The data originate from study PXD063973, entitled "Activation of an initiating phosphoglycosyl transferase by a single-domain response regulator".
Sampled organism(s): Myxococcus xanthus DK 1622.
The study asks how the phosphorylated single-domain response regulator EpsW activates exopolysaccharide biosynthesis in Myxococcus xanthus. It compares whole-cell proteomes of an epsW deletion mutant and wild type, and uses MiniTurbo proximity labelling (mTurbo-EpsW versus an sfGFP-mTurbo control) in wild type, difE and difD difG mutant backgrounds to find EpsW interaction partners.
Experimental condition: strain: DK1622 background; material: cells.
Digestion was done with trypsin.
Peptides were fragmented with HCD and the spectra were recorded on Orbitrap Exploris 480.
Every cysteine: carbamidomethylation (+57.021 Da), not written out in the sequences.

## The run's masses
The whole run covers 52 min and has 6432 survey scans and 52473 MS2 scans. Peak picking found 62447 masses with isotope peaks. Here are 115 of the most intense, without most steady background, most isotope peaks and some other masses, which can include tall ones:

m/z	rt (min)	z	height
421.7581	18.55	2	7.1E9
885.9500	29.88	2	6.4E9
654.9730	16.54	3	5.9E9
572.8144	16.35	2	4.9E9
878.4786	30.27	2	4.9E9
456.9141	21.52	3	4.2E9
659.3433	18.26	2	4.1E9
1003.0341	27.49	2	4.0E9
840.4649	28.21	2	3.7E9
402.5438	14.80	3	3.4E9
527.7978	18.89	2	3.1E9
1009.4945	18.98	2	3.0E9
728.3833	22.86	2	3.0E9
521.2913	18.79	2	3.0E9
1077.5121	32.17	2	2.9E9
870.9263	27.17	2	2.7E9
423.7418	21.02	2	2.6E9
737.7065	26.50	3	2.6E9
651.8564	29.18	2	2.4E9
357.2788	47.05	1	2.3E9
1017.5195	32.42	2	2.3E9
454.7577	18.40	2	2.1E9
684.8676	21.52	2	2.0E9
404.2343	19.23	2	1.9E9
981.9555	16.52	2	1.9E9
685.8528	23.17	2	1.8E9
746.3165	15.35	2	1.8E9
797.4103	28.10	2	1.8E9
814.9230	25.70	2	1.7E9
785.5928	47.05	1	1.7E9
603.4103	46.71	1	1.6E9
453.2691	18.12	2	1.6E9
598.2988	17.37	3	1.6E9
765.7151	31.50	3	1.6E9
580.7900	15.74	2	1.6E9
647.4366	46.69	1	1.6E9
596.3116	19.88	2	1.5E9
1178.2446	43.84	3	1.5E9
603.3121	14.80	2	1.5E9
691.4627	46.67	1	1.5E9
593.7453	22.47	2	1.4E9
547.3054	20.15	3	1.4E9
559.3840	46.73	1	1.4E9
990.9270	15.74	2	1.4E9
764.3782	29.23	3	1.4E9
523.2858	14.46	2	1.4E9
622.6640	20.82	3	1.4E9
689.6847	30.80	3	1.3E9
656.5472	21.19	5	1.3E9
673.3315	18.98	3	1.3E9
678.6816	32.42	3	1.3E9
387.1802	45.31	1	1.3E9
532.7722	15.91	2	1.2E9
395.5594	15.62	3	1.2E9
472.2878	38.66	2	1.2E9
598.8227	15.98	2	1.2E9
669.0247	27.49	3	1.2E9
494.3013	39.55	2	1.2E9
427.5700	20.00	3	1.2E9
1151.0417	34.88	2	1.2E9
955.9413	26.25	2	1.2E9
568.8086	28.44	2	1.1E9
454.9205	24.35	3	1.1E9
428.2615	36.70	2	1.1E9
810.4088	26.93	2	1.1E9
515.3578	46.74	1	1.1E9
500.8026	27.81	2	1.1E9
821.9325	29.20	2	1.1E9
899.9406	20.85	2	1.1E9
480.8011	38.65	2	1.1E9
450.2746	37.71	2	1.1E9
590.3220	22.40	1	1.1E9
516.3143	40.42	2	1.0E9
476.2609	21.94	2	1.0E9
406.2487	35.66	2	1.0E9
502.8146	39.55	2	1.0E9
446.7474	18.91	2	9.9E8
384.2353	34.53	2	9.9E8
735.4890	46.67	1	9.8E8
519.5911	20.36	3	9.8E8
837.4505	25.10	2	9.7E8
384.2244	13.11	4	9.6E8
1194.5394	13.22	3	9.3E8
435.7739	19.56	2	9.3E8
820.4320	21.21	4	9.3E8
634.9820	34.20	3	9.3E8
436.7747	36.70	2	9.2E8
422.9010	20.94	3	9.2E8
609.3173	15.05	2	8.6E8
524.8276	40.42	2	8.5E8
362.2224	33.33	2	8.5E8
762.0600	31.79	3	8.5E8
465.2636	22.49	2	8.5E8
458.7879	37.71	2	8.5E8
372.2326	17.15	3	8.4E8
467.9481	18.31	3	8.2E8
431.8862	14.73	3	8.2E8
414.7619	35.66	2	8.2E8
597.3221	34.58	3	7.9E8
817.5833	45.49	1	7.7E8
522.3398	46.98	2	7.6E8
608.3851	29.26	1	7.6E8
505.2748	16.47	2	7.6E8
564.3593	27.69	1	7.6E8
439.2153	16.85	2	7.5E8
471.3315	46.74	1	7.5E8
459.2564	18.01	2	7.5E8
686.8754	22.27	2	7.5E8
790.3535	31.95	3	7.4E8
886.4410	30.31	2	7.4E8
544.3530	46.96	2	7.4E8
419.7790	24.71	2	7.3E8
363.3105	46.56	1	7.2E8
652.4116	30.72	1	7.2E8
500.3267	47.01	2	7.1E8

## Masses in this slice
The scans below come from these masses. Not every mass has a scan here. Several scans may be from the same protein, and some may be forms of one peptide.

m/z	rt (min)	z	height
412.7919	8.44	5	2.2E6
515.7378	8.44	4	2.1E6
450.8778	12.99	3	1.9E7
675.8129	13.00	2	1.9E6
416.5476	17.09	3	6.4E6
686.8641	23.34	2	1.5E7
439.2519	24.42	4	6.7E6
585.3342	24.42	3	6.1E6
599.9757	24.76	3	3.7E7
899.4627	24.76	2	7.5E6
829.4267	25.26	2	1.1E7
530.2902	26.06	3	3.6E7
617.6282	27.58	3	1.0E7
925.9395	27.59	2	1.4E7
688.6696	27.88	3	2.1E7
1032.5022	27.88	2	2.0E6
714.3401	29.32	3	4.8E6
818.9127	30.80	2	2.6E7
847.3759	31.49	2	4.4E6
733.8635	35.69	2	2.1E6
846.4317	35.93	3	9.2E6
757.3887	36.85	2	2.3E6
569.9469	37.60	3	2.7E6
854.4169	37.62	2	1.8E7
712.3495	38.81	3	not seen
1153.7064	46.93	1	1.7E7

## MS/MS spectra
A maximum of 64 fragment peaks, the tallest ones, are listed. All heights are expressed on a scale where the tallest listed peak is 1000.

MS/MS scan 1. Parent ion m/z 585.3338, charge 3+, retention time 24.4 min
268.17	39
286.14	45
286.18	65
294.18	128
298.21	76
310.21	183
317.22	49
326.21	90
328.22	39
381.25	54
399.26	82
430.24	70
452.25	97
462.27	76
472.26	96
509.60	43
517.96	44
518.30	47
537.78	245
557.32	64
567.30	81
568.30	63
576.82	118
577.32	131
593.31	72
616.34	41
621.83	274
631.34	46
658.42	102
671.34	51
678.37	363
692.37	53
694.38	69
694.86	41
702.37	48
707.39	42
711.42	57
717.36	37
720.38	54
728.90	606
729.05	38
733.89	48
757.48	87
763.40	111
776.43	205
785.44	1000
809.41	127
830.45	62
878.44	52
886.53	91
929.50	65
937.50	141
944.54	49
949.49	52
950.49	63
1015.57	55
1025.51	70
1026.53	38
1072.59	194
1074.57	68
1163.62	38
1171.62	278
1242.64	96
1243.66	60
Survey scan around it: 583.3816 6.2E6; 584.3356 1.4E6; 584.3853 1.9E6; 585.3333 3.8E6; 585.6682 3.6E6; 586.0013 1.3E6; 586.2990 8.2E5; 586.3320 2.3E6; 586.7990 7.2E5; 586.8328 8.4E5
Labelled peaks: y2 = 294.18, y4 = 452.25, y6 = 694.38, y7 = 809.41, y8 = 937.50, y9 = 1074.57, y9^2+ = 537.78, y10 = 1171.62, y11 = 1242.64, y11^2+ = 621.83, y12^2+ = 678.37, y13^2+ = 728.90, y14^2+ = 785.44, b3 = 298.21, b4 = 399.26, y13-NH3^2+ = 720.38, y14-H2O^2+ = 776.43, b4-H2O = 381.25, int. TIA-H2O = 268.17, int. TIA = 286.18, int. ILT-H2O = 310.21, int. ILT = 328.22
Potential peptides:
#1 AILTIAPHKDLESAFK [0.99]

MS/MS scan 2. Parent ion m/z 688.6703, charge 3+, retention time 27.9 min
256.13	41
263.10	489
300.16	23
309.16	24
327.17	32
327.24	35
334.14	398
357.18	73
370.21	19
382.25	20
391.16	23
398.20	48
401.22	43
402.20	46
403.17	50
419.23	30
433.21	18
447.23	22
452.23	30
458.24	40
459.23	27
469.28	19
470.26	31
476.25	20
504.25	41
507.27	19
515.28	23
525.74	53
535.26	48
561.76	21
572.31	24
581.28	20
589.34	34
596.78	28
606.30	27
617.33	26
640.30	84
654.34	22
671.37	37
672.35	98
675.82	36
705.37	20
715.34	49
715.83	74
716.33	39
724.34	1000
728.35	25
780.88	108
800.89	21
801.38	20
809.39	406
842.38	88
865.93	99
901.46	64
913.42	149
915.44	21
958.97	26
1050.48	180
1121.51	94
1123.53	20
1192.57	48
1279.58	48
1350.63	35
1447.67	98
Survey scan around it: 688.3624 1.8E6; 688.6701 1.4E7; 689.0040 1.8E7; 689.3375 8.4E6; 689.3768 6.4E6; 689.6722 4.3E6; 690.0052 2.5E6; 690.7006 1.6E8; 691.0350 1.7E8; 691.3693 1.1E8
Labelled peaks: y3 = 452.23, y4 = 581.28, y5 = 728.35, y6 = 842.38, y7 = 913.42, y8 = 1050.48, y8^2+ = 525.74, y9 = 1121.51, y10 = 1192.57, y10^2+ = 596.78, y11 = 1279.58, y11^2+ = 640.30, y12 = 1350.63, y12^2+ = 675.82, y13 = 1447.67, y13^2+ = 724.34, y14^2+ = 780.88, y15^2+ = 809.39, y16^2+ = 865.93, y17^2+ = 901.46, y18^2+ = 958.97, b2 = 263.10, b3 = 334.14, b4 = 447.23, b5 = 504.25, b6 = 617.33, y13-H2O^2+ = 715.34, y13-NH3^2+ = 715.83, y15-NH3^2+ = 800.89, a4 = 419.23, a5 = 476.25, int. PAS = 256.13, int. DAL = 300.16, int. PASA = 327.17, int. DALG = 357.18, int. NFE = 391.16, int. PASAA = 398.20, int. PASAAH = 535.26
Potential peptides:
#1 FDALGLPASAAHANFENYR [0.99]

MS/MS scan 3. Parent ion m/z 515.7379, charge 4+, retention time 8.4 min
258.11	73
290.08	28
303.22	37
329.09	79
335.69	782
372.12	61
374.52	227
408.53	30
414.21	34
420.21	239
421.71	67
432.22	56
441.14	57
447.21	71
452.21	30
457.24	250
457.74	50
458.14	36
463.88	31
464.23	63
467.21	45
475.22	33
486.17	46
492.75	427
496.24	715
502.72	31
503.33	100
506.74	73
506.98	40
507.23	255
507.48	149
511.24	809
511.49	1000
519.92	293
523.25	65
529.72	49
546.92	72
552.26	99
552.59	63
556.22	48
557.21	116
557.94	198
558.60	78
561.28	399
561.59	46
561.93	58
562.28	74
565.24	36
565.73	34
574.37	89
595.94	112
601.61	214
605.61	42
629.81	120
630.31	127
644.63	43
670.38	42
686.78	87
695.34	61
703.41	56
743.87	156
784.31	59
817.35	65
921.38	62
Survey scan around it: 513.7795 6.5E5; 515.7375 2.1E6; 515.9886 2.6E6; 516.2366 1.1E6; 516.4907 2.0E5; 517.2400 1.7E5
Labelled peaks: y6 = 670.38, y6^2+ = 335.69, y8^2+ = 421.71, y9^2+ = 457.24, y10^2+ = 492.75, y11^2+ = 561.28, y11^3+ = 374.52, y12^2+ = 629.81, y12^3+ = 420.21, y13^2+ = 695.34, y13^3+ = 463.88, y14^2+ = 743.87, y14^3+ = 496.24, y15^3+ = 519.92, y16^3+ = 557.94, y17^3+ = 601.61, y18^3+ = 644.63, b2 = 258.11, b3-NH3 = 372.12, b4-NH3 = 486.17, b5-H2O = 556.22, b5-NH3 = 557.21, b7-H2O = 784.31, b8-H2O = 921.38, b9-H2O^2+ = 529.72, b10-H2O^2+ = 565.24, b10-NH3^2+ = 565.73, b13-H2O^2+ = 686.78, prec-H2O^4+ = 511.24, prec-NH3^4+ = 511.49, y12^2+ M+1 = 630.31
Potential peptides:
#1 QEMNAPMHHAAGN[Deamidated]GRPQGR [0.99]

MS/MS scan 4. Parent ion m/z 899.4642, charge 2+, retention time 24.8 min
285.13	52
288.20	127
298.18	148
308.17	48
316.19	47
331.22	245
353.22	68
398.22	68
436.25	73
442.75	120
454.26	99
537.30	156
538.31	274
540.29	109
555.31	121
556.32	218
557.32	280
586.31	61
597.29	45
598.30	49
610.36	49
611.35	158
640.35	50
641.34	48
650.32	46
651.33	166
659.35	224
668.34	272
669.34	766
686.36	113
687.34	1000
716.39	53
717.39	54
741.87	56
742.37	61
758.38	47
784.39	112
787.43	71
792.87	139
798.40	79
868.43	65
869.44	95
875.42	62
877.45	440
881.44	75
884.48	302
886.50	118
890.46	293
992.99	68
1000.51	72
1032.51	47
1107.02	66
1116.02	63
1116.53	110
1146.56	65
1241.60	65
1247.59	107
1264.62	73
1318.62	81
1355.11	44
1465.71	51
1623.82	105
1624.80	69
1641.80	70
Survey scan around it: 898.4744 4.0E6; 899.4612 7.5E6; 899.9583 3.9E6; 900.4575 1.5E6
Labelled peaks: y2 = 331.22, y4 = 557.32, y5 = 686.36, y10 = 1264.62, y11^2+ = 668.34, y12^2+ = 741.87, y13^2+ = 798.40, b3 = 316.19, b11 = 1241.60, b14 = 1623.82, y4-NH3 = 540.29, y7-NH3 = 869.44, y8-NH3 = 1032.51, y9-NH3 = 1146.56, y10-NH3 = 1247.59, y11-NH3 = 1318.62, y12-NH3 = 1465.71, b3-H2O = 298.18, prec-H2O^2+ = 890.46, y12^2+ M+1 = 742.37
Potential peptides:
#1 TTLFATNYSLEPERR [0.99]
Looks chimeric with: LGHGPDAKETANPPVHVYDSSGPYTDPAAELDLR, 4+, precursor 898.19. Ions: y2 = 288.20, b3 = 308.17, y6 = 716.39, y7 = 787.43, y8 = 884.48

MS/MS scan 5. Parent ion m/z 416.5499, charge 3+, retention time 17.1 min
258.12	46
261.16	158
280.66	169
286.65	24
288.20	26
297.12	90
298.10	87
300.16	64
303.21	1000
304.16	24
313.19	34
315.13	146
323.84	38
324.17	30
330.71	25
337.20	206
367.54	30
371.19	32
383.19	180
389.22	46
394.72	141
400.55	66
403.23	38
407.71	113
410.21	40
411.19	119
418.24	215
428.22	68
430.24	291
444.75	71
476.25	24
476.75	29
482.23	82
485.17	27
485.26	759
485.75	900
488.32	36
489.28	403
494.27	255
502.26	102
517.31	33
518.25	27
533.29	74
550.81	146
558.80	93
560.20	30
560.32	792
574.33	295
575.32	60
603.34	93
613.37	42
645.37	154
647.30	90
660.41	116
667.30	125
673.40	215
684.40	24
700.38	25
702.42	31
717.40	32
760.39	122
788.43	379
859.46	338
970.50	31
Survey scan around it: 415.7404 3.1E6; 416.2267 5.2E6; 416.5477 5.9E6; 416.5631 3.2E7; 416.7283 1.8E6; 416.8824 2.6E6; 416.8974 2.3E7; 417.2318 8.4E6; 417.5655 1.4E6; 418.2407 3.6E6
Labelled peaks: y2 = 304.16, y3 = 403.23, y4 = 518.25, y5 = 647.30, y6 = 760.39, y7^2+ = 444.75, y8^2+ = 502.26, y9^2+ = 558.80
Potential peptides:
#1 MIDKLEDVER [0.90]
Looks chimeric with: FLQADIAADKR, 3+, precursor 416.56. Ions: b2 = 261.16, y2 = 303.21, b3 = 389.22, y3 = 418.24, y4 = 489.28, y5 = 560.32, y6 = 673.40, y7 = 788.43, y8 = 859.46

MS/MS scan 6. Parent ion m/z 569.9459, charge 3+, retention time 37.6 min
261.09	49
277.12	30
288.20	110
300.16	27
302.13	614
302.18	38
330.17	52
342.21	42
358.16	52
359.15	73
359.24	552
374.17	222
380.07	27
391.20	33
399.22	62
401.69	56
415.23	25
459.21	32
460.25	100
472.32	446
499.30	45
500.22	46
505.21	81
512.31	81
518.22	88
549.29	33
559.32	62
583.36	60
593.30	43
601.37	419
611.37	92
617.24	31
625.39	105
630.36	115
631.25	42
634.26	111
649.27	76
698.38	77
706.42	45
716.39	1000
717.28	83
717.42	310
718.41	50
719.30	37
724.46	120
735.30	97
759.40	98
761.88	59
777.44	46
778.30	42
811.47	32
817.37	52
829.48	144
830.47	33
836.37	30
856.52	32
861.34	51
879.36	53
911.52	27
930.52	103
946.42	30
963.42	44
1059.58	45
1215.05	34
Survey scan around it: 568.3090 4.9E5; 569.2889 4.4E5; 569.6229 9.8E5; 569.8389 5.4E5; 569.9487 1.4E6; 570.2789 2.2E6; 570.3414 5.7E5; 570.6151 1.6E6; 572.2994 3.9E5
Labelled peaks: y3 = 359.24, y4 = 472.32, y5 = 601.37, y6 = 716.39, y7 = 829.48, y8 = 930.52, y9 = 1059.58, b5 = 518.22, b6 = 649.27, b8 = 879.36, y5-H2O = 583.36, y6-H2O = 698.38, y7-H2O = 811.47, b5-H2O = 500.22, b6-H2O = 631.25, b8-H2O = 861.34, int. EM = 261.09, int. FE = 277.12, int. TLD = 330.17, int. LDE = 358.16, int. PFE = 374.17, int. ETLD = 459.21, int. PFEM = 505.21, int. PFEME = 634.26, int. PFEMET = 735.30
Potential peptides:
#1 GSPFEMETLDELIAR [0.98]

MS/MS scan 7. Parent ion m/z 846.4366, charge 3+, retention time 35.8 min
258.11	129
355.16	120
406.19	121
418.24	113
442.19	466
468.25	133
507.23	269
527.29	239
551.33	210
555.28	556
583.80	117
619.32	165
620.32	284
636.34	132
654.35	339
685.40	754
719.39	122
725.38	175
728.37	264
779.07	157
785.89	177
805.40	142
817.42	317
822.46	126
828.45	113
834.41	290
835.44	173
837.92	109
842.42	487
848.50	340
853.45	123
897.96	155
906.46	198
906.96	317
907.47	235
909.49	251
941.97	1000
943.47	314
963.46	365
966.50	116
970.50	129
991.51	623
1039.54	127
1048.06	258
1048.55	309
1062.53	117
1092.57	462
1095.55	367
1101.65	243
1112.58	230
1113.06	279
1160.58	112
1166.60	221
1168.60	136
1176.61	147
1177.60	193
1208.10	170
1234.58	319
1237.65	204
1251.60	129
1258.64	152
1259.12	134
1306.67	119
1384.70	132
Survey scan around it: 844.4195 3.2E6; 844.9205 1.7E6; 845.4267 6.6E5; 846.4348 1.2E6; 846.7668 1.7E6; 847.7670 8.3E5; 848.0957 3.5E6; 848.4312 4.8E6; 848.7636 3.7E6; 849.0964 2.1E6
Labelled peaks: y3 = 406.19, y4 = 507.23, y5 = 620.32, y6 = 719.39, y7 = 834.41, y8 = 963.46, y9 = 1062.53, y11 = 1234.58, b8 = 848.50, b11 = 1101.65, b11^2+ = 551.33
Potential peptides:
#1 IGLTVHNLPGVMAGDVEDVITACR [0.90]
Looks chimeric with: SPQELVAQLDAFAAGESHPGLSVGR, 3+, precursor 846.10. Ions: y4 = 418.24, b4 = 442.19, b5 = 555.28, b6 = 654.35, y7 = 685.40, y8 = 822.46, b8 = 853.45, y9 = 909.49, y11 = 1095.55, y14 = 1384.70

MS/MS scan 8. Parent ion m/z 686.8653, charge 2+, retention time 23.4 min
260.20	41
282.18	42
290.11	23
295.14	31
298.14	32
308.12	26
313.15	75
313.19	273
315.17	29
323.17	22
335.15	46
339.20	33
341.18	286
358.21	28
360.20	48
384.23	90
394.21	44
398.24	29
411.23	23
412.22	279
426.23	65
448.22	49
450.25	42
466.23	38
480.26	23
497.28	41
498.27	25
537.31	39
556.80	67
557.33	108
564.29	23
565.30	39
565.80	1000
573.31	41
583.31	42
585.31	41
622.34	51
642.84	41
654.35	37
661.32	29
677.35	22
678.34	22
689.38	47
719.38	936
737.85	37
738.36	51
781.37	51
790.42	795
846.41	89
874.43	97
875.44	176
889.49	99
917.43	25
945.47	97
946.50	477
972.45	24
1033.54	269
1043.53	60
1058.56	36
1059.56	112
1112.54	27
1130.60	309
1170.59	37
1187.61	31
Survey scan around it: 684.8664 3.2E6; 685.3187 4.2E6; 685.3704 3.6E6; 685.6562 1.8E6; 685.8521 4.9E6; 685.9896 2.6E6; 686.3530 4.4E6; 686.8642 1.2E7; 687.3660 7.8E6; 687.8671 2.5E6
Labelled peaks: y4 = 450.25, y6 = 622.34, y7 = 719.38, y7^2+ = 360.20, y8 = 790.42, y9 = 889.49, y11 = 1033.54, y12 = 1130.60, y12^2+ = 565.80, b6 = 583.31, y12-H2O^2+ = 556.80, b5-H2O = 466.23, b6-H2O = 565.30, int. SGVA = 315.17, int. PSGV = 341.18, int. PSGVA = 412.22
Potential peptides:
#1 ELPSGVAPTAGFAR [0.99]
Looks chimeric with: SPQLAGEMPAELK, 2+, precursor 685.85. Ions: y2 = 260.20, b3 = 313.15, b4 = 426.23, b5 = 497.28, y5 = 557.33, y8 = 874.43, y9 = 945.47, y10 = 1058.56

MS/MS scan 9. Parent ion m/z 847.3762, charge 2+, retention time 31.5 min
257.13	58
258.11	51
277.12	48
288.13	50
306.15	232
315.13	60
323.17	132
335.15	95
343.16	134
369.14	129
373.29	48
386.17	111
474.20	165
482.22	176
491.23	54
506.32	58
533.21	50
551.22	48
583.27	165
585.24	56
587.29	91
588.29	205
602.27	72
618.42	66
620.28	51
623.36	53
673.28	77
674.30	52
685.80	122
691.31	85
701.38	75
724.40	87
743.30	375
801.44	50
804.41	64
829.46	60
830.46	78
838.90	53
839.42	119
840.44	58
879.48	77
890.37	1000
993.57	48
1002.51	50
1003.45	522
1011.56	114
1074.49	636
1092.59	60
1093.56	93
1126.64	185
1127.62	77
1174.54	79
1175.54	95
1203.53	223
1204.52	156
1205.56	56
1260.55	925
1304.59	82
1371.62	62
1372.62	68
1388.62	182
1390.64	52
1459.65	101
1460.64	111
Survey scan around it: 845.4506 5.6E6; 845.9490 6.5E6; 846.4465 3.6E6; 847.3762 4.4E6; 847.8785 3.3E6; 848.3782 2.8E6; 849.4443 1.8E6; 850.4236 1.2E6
Labelled peaks: y2 = 335.15, y3 = 482.22, y4 = 583.27, y5 = 743.30, y6 = 890.37, y7 = 1003.45, y8 = 1074.49, y9 = 1203.53, y9^2+ = 602.27, y10 = 1260.55, y11 = 1388.62, y12 = 1459.65, b3 = 306.15, b7 = 691.31, y11-H2O^2+ = 685.80, b3-H2O = 288.13, b5-NH3 = 474.20, int. AQG = 257.13, int. GEA = 258.11, int. QGE = 315.13, int. AQGE = 386.17, y12 M+1 = 1460.64
Potential peptides:
#1 SFAQGEAIFCTFCR [0.99]

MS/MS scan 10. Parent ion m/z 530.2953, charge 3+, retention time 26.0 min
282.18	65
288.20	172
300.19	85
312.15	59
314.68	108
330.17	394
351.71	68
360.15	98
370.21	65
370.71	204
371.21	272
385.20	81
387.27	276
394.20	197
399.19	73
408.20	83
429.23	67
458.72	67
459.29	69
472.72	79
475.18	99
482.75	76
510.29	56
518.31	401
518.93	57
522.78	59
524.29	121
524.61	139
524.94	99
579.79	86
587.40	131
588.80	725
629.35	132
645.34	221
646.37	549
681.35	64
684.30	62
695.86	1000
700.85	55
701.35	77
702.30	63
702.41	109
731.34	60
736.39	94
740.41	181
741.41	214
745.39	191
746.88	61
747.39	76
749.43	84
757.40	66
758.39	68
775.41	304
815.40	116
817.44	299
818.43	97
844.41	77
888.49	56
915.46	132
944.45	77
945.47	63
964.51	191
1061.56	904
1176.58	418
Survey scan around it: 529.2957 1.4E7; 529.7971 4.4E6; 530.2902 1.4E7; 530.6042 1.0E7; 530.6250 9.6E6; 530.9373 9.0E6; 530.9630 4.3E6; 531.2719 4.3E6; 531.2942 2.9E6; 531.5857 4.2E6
Labelled peaks: y4 = 459.29, y5 = 587.40, y6 = 702.41, y6^2+ = 351.71, y7 = 817.44, y8 = 964.51, y8^2+ = 482.75, y9 = 1061.56, y10 = 1176.58, y10^2+ = 588.80, y11^2+ = 645.34, y12^2+ = 695.86, y13^2+ = 745.39, b3 = 300.19, y9-NH3^2+ = 522.78, y10-H2O^2+ = 579.79, y13-H2O^2+ = 736.39, b3-H2O = 282.18, b5-H2O = 510.29, prec-H2O^3+ = 524.29, prec-NH3^3+ = 524.61, int. TLD-H2O = 312.15, int. TLD = 330.17, int. DPF = 360.15, int. VTLD = 429.23, int. DPFD = 475.18, int. PFDDKQ = 731.34
Potential peptides:
#1 VVTLDPFDDKQLAK [0.90]

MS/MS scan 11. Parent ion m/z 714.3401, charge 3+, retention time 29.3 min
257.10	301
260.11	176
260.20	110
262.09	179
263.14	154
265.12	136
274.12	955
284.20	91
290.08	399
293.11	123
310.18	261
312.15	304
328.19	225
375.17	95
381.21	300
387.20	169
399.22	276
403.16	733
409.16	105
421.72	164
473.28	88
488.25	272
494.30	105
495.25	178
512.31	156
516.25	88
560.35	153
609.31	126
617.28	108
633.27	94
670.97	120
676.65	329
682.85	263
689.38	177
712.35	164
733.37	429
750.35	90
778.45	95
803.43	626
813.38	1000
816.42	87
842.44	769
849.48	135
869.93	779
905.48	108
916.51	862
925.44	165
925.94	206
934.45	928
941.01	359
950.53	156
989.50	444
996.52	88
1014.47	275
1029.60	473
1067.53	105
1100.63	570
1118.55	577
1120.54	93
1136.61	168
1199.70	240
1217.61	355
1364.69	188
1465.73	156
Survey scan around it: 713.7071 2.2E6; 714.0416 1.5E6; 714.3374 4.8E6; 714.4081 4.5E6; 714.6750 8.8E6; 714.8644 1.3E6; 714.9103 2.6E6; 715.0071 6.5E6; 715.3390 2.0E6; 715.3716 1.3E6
Labelled peaks: y3 = 387.20, y4 = 488.25, y5 = 617.28, y7 = 842.44, y7^2+ = 421.72, y8 = 989.50, y8^2+ = 495.25, y9 = 1118.55, y10 = 1217.61, y10^2+ = 609.31, y11 = 1364.69, y11^2+ = 682.85, y12 = 1465.73, y12^2+ = 733.37, y13^2+ = 813.38, y14^2+ = 869.93, y15^2+ = 934.45, y16^2+ = 1014.47, y16^3+ = 676.65, b2 = 274.12, b3 = 403.16, b4 = 516.25, y15-H2O^2+ = 925.44, y15-NH3^2+ = 925.94, a3 = 375.17, int. CT = 262.09, int. CE = 290.08, int. CTF = 409.16
Potential peptides:
#1 LCELCTFVEFPKETPDR [0.99]
Looks chimeric with: EVVALLNEGGSVLK, 2+, precursor 714.41. Ions: y2 = 260.20, b3 = 328.19, b4 = 399.22, b5 = 512.31, y8 = 803.43, y9 = 916.51, y10 = 1029.60, y11 = 1100.63, y12 = 1199.70

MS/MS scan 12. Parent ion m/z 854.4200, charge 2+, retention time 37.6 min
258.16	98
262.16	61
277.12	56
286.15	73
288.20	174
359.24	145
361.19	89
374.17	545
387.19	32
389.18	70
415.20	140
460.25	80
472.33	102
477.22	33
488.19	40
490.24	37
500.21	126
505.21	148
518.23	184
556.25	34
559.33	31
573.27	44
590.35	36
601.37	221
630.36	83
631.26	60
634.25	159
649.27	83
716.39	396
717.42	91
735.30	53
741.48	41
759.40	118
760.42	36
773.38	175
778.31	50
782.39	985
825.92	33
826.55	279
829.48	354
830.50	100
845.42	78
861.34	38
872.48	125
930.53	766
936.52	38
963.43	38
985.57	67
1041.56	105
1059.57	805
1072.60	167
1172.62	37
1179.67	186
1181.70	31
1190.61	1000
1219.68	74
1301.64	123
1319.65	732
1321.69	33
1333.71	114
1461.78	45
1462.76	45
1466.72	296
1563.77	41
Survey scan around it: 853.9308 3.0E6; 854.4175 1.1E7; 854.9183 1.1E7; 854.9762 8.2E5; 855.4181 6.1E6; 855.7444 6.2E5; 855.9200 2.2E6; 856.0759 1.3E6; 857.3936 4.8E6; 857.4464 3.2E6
Same neutral mass as scan 6, at another charge and at about the same time. Recurring here: that scan's b5, b6, y3, y5, y6, y7, y8 and y9.
Labelled peaks: y3 = 359.24, y5 = 601.37, y6 = 716.39, y7 = 829.48, y8 = 930.53, y9 = 1059.57, y10 = 1190.61, y11 = 1319.65, y12 = 1466.72, y13 = 1563.77, y13^2+ = 782.39, b4 = 389.18, b5 = 518.23, b6 = 649.27, b7 = 778.31, y9-H2O = 1041.56, y11-H2O = 1301.64, y13-H2O^2+ = 773.38, b5-H2O = 500.21, a4 = 361.19, prec-H2O^2+ = 845.42, int. FE = 277.12, int. PFE = 374.17, int. PFEM = 505.21, int. PFEME = 634.25, int. PFEMET = 735.30
Potential peptides:
#1 GSPFEMETLDELIAR [0.99]

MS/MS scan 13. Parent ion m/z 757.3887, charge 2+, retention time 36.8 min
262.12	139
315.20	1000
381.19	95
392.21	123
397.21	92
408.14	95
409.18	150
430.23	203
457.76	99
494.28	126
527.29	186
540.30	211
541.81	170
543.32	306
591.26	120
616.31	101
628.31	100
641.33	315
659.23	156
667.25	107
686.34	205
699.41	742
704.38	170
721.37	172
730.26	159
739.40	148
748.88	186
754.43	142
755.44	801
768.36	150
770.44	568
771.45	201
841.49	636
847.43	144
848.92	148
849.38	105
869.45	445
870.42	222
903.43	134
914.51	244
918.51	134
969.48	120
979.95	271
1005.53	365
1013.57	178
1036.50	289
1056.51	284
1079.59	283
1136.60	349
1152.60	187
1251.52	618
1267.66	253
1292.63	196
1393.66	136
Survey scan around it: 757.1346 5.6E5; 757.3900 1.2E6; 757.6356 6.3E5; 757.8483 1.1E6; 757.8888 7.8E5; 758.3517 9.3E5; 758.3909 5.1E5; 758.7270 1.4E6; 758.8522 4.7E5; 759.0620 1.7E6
Labelled peaks: none made
Potential peptides: none found

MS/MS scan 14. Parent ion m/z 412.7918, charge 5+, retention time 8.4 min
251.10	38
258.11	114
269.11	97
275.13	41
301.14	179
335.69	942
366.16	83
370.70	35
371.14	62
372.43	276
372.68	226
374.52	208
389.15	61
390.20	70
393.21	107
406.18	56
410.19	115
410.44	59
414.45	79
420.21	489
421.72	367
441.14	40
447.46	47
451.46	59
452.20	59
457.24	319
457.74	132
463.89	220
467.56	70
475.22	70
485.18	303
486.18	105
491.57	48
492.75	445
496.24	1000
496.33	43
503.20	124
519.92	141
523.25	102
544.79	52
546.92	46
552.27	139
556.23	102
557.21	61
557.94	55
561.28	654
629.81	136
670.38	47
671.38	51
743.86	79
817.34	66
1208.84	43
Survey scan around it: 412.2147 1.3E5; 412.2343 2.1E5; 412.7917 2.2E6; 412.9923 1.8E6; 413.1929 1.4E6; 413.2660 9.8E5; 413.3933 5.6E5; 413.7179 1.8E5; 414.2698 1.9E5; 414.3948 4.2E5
Same neutral mass as scan 3, at another charge and at about the same time. Shared peaks include scan 3's y11^3+, y12^2+, y12^3+, y13^3+, y14^2+, y14^3+, y15^3+ and y16^3+.
Labelled peaks: y6 = 670.38, y6^2+ = 335.69, y7^2+ = 393.21, y8^2+ = 421.72, y10^2+ = 492.75, y11^2+ = 561.28, y11^3+ = 374.52, y12^2+ = 629.81, y12^3+ = 420.21, y13^3+ = 463.89, y14^2+ = 743.86, y14^3+ = 496.24, y15^3+ = 519.92, y16^3+ = 557.94, b2 = 258.11, b3 = 389.15, b4 = 503.20, b3-H2O = 371.14, b4-H2O = 485.18, b5-H2O = 556.23, b5-NH3 = 557.21, int. MH = 269.11, int. HH = 275.13, int. PMH = 366.16
Potential peptides:
#1 QEMNAPMHHAAGN[Deamidated]GRPQGR [0.99]

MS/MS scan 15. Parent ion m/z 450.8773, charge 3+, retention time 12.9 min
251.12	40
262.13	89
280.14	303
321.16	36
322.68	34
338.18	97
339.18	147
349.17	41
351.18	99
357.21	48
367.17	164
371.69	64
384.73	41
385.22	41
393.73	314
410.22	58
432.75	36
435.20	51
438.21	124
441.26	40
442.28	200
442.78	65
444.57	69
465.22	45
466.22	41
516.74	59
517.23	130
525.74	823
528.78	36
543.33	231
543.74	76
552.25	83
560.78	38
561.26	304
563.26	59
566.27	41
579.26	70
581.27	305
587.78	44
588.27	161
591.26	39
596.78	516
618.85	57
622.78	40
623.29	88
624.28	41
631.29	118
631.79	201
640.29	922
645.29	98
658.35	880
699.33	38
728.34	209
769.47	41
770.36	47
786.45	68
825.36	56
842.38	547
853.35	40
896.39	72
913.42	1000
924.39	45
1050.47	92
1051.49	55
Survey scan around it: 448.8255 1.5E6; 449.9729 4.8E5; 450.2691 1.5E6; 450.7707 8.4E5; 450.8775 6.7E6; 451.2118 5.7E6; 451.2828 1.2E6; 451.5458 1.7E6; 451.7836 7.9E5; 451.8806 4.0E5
Relative to scan 2, this peptide measures about 713.38 Da lighter. Recurring here: scan 2's y4, y5, y6, y7, y8, y8^2+, y10^2+ and y11^2+.
Labelled peaks: y2 = 338.18, y4 = 581.27, y5 = 728.34, y6 = 842.38, y7 = 913.42, y8 = 1050.47, y8^2+ = 525.74, y9^2+ = 561.26, y10^2+ = 596.78, y11^2+ = 640.29, b5 = 438.21, b7 = 623.29, b8 = 770.36, y2-NH3 = 321.16, y3-NH3 = 435.20, y4-H2O = 563.26, y6-NH3 = 825.36, y7-NH3 = 896.39, y8-H2O^2+ = 516.74, y8-NH3^2+ = 517.23, y9-H2O^2+ = 552.25, y10-H2O^2+ = 587.78, y10-NH3^2+ = 588.27, y11-H2O^2+ = 631.29, y11-NH3^2+ = 631.79, a5 = 410.22, int. AAH = 280.14, int. AAHA = 351.18, int. SAAH = 367.17
Potential peptides:
#1 ASAAHANFENYR [0.99]

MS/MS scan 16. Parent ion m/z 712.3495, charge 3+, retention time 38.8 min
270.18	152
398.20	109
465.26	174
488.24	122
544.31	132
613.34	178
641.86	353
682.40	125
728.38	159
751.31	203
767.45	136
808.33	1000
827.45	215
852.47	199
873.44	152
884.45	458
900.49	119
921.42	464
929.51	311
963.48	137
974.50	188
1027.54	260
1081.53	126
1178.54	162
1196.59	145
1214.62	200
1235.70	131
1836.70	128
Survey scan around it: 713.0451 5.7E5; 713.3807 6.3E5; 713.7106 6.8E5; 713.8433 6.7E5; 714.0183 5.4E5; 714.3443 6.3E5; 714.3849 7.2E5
Labelled peaks: y7 = 751.31, y8 = 808.33, y9 = 921.42, y11 = 1178.54, b7 = 728.38, b8 = 827.45, b10 = 1027.54
Potential peptides:
#1 VLADLSEVEAWLGSSDADEK picked at isotope +1 [0.90]

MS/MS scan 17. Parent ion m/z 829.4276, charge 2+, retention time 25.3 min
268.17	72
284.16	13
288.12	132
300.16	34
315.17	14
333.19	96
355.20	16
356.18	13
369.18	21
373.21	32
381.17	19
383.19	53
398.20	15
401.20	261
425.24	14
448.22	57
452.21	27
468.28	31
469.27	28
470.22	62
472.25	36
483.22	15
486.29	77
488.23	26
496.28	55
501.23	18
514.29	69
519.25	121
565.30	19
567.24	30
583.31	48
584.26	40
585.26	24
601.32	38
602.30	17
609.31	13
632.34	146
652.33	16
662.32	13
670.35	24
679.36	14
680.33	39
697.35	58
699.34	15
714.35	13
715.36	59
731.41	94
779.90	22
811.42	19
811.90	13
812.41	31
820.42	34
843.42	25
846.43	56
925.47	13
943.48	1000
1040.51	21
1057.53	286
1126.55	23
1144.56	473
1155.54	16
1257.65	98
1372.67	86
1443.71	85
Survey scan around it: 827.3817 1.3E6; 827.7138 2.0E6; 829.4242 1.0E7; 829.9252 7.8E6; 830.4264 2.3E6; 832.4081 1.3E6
Labelled peaks: y3 = 333.19, y4 = 448.22, y5 = 519.25, y6 = 632.34, y7 = 731.41, y8 = 846.43, y9 = 943.48, y9^2+ = 472.25, y10 = 1057.53, y11 = 1144.56, y12 = 1257.65, y13 = 1372.67, y14 = 1443.71, b4 = 401.20, b5 = 514.29, b6 = 601.32, b7 = 715.36, y9-H2O = 925.47, y10-NH3 = 1040.51, y11-H2O = 1126.55, b3-H2O = 268.17, b4-H2O = 383.19, b5-H2O = 496.28, b6-H2O = 583.31, b7-H2O = 697.35, a4 = 373.21, a5 = 486.29, prec-H2O^2+ = 820.42, int. TAD = 288.12, int. ADL = 300.16, int. LSN = 315.17, int. PDVL = 425.24
Potential peptides:
#1 LTADLSNPDVLADSAR [0.90]

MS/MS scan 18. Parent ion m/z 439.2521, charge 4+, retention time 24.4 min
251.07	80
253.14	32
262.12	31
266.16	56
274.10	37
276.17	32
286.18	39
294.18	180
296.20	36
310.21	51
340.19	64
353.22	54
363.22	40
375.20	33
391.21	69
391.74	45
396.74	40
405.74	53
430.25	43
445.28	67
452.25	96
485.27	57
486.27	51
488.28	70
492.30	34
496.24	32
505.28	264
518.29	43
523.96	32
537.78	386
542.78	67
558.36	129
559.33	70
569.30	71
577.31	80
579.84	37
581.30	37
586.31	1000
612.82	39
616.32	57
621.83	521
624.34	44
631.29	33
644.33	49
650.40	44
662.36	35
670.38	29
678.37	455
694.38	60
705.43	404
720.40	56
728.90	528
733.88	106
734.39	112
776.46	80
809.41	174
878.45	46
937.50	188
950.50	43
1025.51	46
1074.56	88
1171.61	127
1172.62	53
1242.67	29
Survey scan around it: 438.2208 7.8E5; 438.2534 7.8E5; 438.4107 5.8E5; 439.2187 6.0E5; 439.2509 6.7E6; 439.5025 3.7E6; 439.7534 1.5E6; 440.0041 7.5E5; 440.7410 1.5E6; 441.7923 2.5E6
The same neutral mass as scan 1, at another charge and at about the same time. Shared peaks include that scan's y7, y8, y9, y9^2+, y10, y11^2+, y12^2+ and y13^2+.
Labelled peaks: y2 = 294.18, y4 = 452.25, y5 = 581.30, y6 = 694.38, y7 = 809.41, y8 = 937.50, y9 = 1074.56, y9^2+ = 537.78, y10 = 1171.61, y10^2+ = 586.31, y10^3+ = 391.21, y11^2+ = 621.83, y12^2+ = 678.37, y13^2+ = 728.90, y13^3+ = 486.27, y14^3+ = 523.96, y2-H2O = 276.17, y10-H2O^2+ = 577.31, y11-H2O^2+ = 612.82, int. HK = 266.16, int. TIA = 286.18
Potential peptides:
#1 AILTIAPHKDLESAFK [0.99]

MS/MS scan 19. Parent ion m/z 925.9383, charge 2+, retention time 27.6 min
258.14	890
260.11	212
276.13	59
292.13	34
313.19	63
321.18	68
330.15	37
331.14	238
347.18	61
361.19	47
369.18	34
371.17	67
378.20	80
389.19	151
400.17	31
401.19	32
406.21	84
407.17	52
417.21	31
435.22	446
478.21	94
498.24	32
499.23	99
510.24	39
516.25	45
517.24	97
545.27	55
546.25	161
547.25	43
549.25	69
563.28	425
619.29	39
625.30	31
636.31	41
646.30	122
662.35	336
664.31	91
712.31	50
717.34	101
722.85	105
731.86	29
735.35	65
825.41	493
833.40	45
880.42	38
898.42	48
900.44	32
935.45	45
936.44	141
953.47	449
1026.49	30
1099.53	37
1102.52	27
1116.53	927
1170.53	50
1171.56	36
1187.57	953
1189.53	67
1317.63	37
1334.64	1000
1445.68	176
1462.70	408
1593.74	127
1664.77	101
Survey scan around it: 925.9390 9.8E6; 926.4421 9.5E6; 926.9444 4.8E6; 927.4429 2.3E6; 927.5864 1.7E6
Labelled peaks: y3 = 321.18, y4 = 378.20, y5 = 435.22, y6 = 563.28, y7 = 662.35, y8 = 825.41, y9 = 953.47, y10 = 1116.53, y11 = 1187.57, y12 = 1334.64, y13 = 1462.70, y13^2+ = 731.86, y14 = 1593.74, y15 = 1664.77, b3 = 258.14, b4 = 389.19, b5 = 517.24, b6 = 664.31, b7 = 735.35, b10 = 1189.53, y5-H2O = 417.21, y6-H2O = 545.27, y6-NH3 = 546.25, y9-H2O = 935.45, y9-NH3 = 936.44, y11-NH3 = 1170.53, y13-NH3 = 1445.68, y13-H2O^2+ = 722.85, b4-H2O = 371.17, b5-H2O = 499.23, b6-H2O = 646.30, b7-H2O = 717.34, a4 = 361.19, int. MQ = 260.11, int. QF = 276.13, int. YQ = 292.13, int. AMQ = 331.14, int. AMQF = 478.21
Potential peptides:
#1 SVAMQFAYQYVQGGSSK [0.99]

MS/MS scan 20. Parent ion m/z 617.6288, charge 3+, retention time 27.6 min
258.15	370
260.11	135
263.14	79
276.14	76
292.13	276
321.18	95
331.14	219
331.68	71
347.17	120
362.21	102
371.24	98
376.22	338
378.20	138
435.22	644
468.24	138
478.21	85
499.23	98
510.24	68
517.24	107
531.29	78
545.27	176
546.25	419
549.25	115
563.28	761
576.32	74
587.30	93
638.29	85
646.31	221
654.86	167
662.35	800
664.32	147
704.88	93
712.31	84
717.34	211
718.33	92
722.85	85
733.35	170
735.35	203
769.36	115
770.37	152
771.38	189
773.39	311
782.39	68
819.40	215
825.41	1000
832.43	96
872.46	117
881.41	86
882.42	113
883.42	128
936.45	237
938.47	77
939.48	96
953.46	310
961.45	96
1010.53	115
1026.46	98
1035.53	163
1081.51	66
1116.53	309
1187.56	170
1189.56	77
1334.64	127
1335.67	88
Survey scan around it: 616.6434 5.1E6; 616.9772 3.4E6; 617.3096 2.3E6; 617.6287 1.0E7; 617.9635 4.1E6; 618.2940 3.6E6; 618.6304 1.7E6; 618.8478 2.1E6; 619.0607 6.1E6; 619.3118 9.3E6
The same neutral mass as scan 19, in a different charge state and at about the same time. Recurring here: scan 19's y5, y6, y7, y8, y9, y10, y11 and y12.
Labelled peaks: y3 = 321.18, y4 = 378.20, y5 = 435.22, y6 = 563.28, y7 = 662.35, y7^2+ = 331.68, y8 = 825.41, y9 = 953.46, y10 = 1116.53, y11 = 1187.56, y12 = 1334.64, y16^2+ = 882.42, b3 = 258.15, b5 = 517.24, b6 = 664.32, b7 = 735.35, b9 = 1026.46, y6-H2O = 545.27, y6-NH3 = 546.25, y9-NH3 = 936.45, y9-H2O^2+ = 468.24, y13-H2O^2+ = 722.85, b5-H2O = 499.23, b6-H2O = 646.31, b7-H2O = 717.34, b7-NH3 = 718.33, int. MQ = 260.11, int. YV = 263.14, int. QF = 276.14, int. YQ = 292.13, int. AMQ = 331.14, int. QFA = 347.17
Potential peptides:
#1 SVAMQFAYQYVQGGSSK [0.99]

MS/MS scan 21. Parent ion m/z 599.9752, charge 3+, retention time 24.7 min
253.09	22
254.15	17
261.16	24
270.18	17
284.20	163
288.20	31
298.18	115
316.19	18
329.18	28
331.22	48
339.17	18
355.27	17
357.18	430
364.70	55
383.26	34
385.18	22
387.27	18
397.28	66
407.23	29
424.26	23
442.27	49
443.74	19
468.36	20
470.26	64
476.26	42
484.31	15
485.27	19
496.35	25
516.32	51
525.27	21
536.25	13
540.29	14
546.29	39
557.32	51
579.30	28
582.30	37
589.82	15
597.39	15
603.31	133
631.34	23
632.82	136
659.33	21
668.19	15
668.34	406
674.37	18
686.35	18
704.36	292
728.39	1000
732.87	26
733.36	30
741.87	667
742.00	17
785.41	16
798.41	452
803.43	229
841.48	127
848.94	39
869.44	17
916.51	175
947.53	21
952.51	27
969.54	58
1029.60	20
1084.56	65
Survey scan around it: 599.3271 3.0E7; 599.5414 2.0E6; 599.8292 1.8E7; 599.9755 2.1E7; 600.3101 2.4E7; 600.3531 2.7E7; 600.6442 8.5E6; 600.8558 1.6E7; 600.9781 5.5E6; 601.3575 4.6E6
The same neutral mass as scan 4, in a different charge state and at about the same time. Shared peaks include that scan's b3, y2, y4, y5, y11^2+, y12^2+ and y13^2+.
Labelled peaks: y2 = 331.22, y4 = 557.32, y5 = 686.35, y7^2+ = 443.74, y8^2+ = 525.27, y9^2+ = 582.30, y10^2+ = 632.82, y11^2+ = 668.34, y12^2+ = 741.87, y13^2+ = 798.41, y14^2+ = 848.94, b3 = 316.19, y4-NH3 = 540.29, y7-NH3 = 869.44, y11-H2O^2+ = 659.33, y12-H2O^2+ = 732.87, y12-NH3^2+ = 733.36, b3-H2O = 298.18
Potential peptides:
#1 TTLFATNYSLEPERR [0.99]
Looks chimeric with: LDQLPDEVLR, 2+, precursor 599.33. Ions: y2 = 288.20, b3 = 357.18, y3 = 387.27, b4 = 470.26, y4 = 516.32, y5 = 631.34, y6 = 728.39, y7 = 841.48, y8 = 969.54, y9 = 1084.56

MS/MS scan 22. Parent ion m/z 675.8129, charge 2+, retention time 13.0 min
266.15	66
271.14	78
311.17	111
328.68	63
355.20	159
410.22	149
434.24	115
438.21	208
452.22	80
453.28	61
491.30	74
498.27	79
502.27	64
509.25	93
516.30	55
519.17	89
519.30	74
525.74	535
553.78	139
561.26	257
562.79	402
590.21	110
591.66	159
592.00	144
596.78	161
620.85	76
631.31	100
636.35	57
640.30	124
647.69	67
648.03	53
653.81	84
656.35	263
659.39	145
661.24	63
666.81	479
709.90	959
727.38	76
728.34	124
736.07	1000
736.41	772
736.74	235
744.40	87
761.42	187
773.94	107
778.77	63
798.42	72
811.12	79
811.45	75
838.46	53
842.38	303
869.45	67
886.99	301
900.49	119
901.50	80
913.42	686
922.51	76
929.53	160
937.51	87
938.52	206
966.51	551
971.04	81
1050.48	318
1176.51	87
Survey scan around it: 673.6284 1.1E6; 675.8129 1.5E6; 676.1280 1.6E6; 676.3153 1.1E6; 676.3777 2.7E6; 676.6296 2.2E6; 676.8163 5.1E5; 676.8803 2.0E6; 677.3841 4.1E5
The same neutral mass as scan 15, in a different charge state and at about the same time. Shared peaks include scan 15's y5, y6, y7, y8, y8^2+, y9^2+, y10^2+ and y11^2+.
Labelled peaks: y3 = 452.22, y5 = 728.34, y6 = 842.38, y7 = 913.42, y8 = 1050.48, y8^2+ = 525.74, y9^2+ = 561.26, y10^2+ = 596.78, y11^2+ = 640.30, b5 = 438.21, b6 = 509.25, b11 = 1176.51, prec-H2O^2+ = 666.81
Potential peptides:
#1 ASAAHANFENYR [0.99]

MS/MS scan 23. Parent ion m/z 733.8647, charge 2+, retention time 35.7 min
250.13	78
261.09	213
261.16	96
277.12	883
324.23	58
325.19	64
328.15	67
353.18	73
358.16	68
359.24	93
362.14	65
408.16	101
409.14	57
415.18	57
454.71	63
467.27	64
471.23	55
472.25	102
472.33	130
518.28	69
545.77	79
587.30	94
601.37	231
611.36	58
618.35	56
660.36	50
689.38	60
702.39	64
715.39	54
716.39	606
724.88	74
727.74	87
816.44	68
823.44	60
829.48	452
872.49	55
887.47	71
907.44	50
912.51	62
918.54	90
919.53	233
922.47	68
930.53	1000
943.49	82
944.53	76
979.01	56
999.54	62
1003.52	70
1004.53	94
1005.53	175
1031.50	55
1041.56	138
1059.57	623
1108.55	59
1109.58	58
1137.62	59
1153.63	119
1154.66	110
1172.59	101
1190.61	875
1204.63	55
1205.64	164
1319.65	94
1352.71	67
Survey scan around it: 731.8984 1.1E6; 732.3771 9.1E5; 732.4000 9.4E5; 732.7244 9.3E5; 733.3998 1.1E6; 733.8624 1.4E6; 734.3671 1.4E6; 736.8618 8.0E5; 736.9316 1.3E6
Against scan 6, this peptide measures about 241.10 Da lighter. Recurring here: scan 6's y3, y4, y5, y6, y7, y8 and y9. Moved by the same mass: scan 6's b5 to 277.12 (b2 here), b6 to 408.16 (b3 here).
Labelled peaks: y3 = 359.24, y4 = 472.33, y5 = 601.37, y6 = 716.39, y7 = 829.48, y8 = 930.53, y9 = 1059.57, y10 = 1190.61, y11 = 1319.65, b2 = 277.12, b3 = 408.16, y8-H2O = 912.51, y9-H2O = 1041.56, y10-H2O = 1172.59, int. EM = 261.09, int. LDE = 358.16, int. MET = 362.14
Potential peptides:
#1 FEMETLDELIAR [0.99]

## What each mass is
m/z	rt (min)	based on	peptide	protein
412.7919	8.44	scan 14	QEMNAPMHHAAGN[Deamidated]GRPQGR	AAA+ ATPase domain-containing protein (Q1D2U3)
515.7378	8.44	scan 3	QEMNAPMHHAAGN[Deamidated]GRPQGR	AAA+ ATPase domain-containing protein (Q1D2U3)
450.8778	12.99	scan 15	ASAAHANFENYR	AAA+ ATPase domain-containing protein (Q1D2U3)
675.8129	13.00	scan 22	ASAAHANFENYR	AAA+ ATPase domain-containing protein (Q1D2U3)
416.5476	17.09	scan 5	MIDKLEDVER	prfA
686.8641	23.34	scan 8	ELPSGVAPTAGFAR	Peptidase M54 (Q1D0R1)
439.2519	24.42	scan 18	AILTIAPHKDLESAFK	Peptidase M54 (Q1D0R1)
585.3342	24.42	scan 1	AILTIAPHKDLESAFK	Peptidase M54 (Q1D0R1)
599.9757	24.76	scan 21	TTLFATNYSLEPERR	AAA+ ATPase domain-containing protein (Q1D2U3)
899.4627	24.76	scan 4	TTLFATNYSLEPERR	AAA+ ATPase domain-containing protein (Q1D2U3)
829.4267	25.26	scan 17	LTADLSNPDVLADSAR	prfA
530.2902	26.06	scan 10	VVTLDPFDDKQLAK	Peptidase M54 (Q1D0R1)
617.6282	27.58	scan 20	SVAMQFAYQYVQGGSSK	AAA+ ATPase domain-containing protein (Q1D2U3)
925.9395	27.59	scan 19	SVAMQFAYQYVQGGSSK	AAA+ ATPase domain-containing protein (Q1D2U3)
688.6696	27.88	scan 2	FDALGLPASAAHANFENYR	AAA+ ATPase domain-containing protein (Q1D2U3)
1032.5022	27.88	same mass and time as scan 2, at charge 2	FDALGLPASAAHANFENYR	AAA+ ATPase domain-containing protein (Q1D2U3)
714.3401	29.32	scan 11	LCELCTFVEFPKETPDR	AAA+ ATPase domain-containing protein (Q1D2U3)
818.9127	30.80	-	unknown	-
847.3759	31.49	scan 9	SFAQGEAIFCTFCR	Peptidase M54 (Q1D0R1)
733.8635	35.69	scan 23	FEMETLDELIAR	AAA+ ATPase domain-containing protein (Q1D2U3)
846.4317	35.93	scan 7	IGLTVHNLPGVMAGDVEDVITACR	prfA
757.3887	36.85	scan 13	unknown	-
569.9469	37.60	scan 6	GSPFEMETLDELIAR	AAA+ ATPase domain-containing protein (Q1D2U3)
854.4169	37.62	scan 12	GSPFEMETLDELIAR	AAA+ ATPase domain-containing protein (Q1D2U3)
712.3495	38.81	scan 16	VLADLSEVEAWLGSSDADEK picked at isotope +1	prfA
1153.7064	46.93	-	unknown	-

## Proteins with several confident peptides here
- Scans 1, 8, 9, 10 and 18: 4 peptides of Peptidase M54 (MXAN_5623, Q1D0R1). These scans cover residues 4-17, 78-91, 97-112 and 145-158 of its 170 residues.
- Scans 2, 3, 4, 6, 11, 12, 14, 15, 19, 20, 21, 22 and 23: 8 peptides of AAA+ ATPase domain-containing protein (MXAN_4873, Q1D2U3). These scans cover residues 87-105, 116-132, 208-222, 229-243, 281-297 and 302-320 of its 320 residues.
- Scans 5, 7, 16 and 17: 4 peptides of Peptide chain release factor 1 (prfA, Q1D2Q9). These scans cover residues 1-10, 15-30, 54-73 and 319-342 of its 362 residues.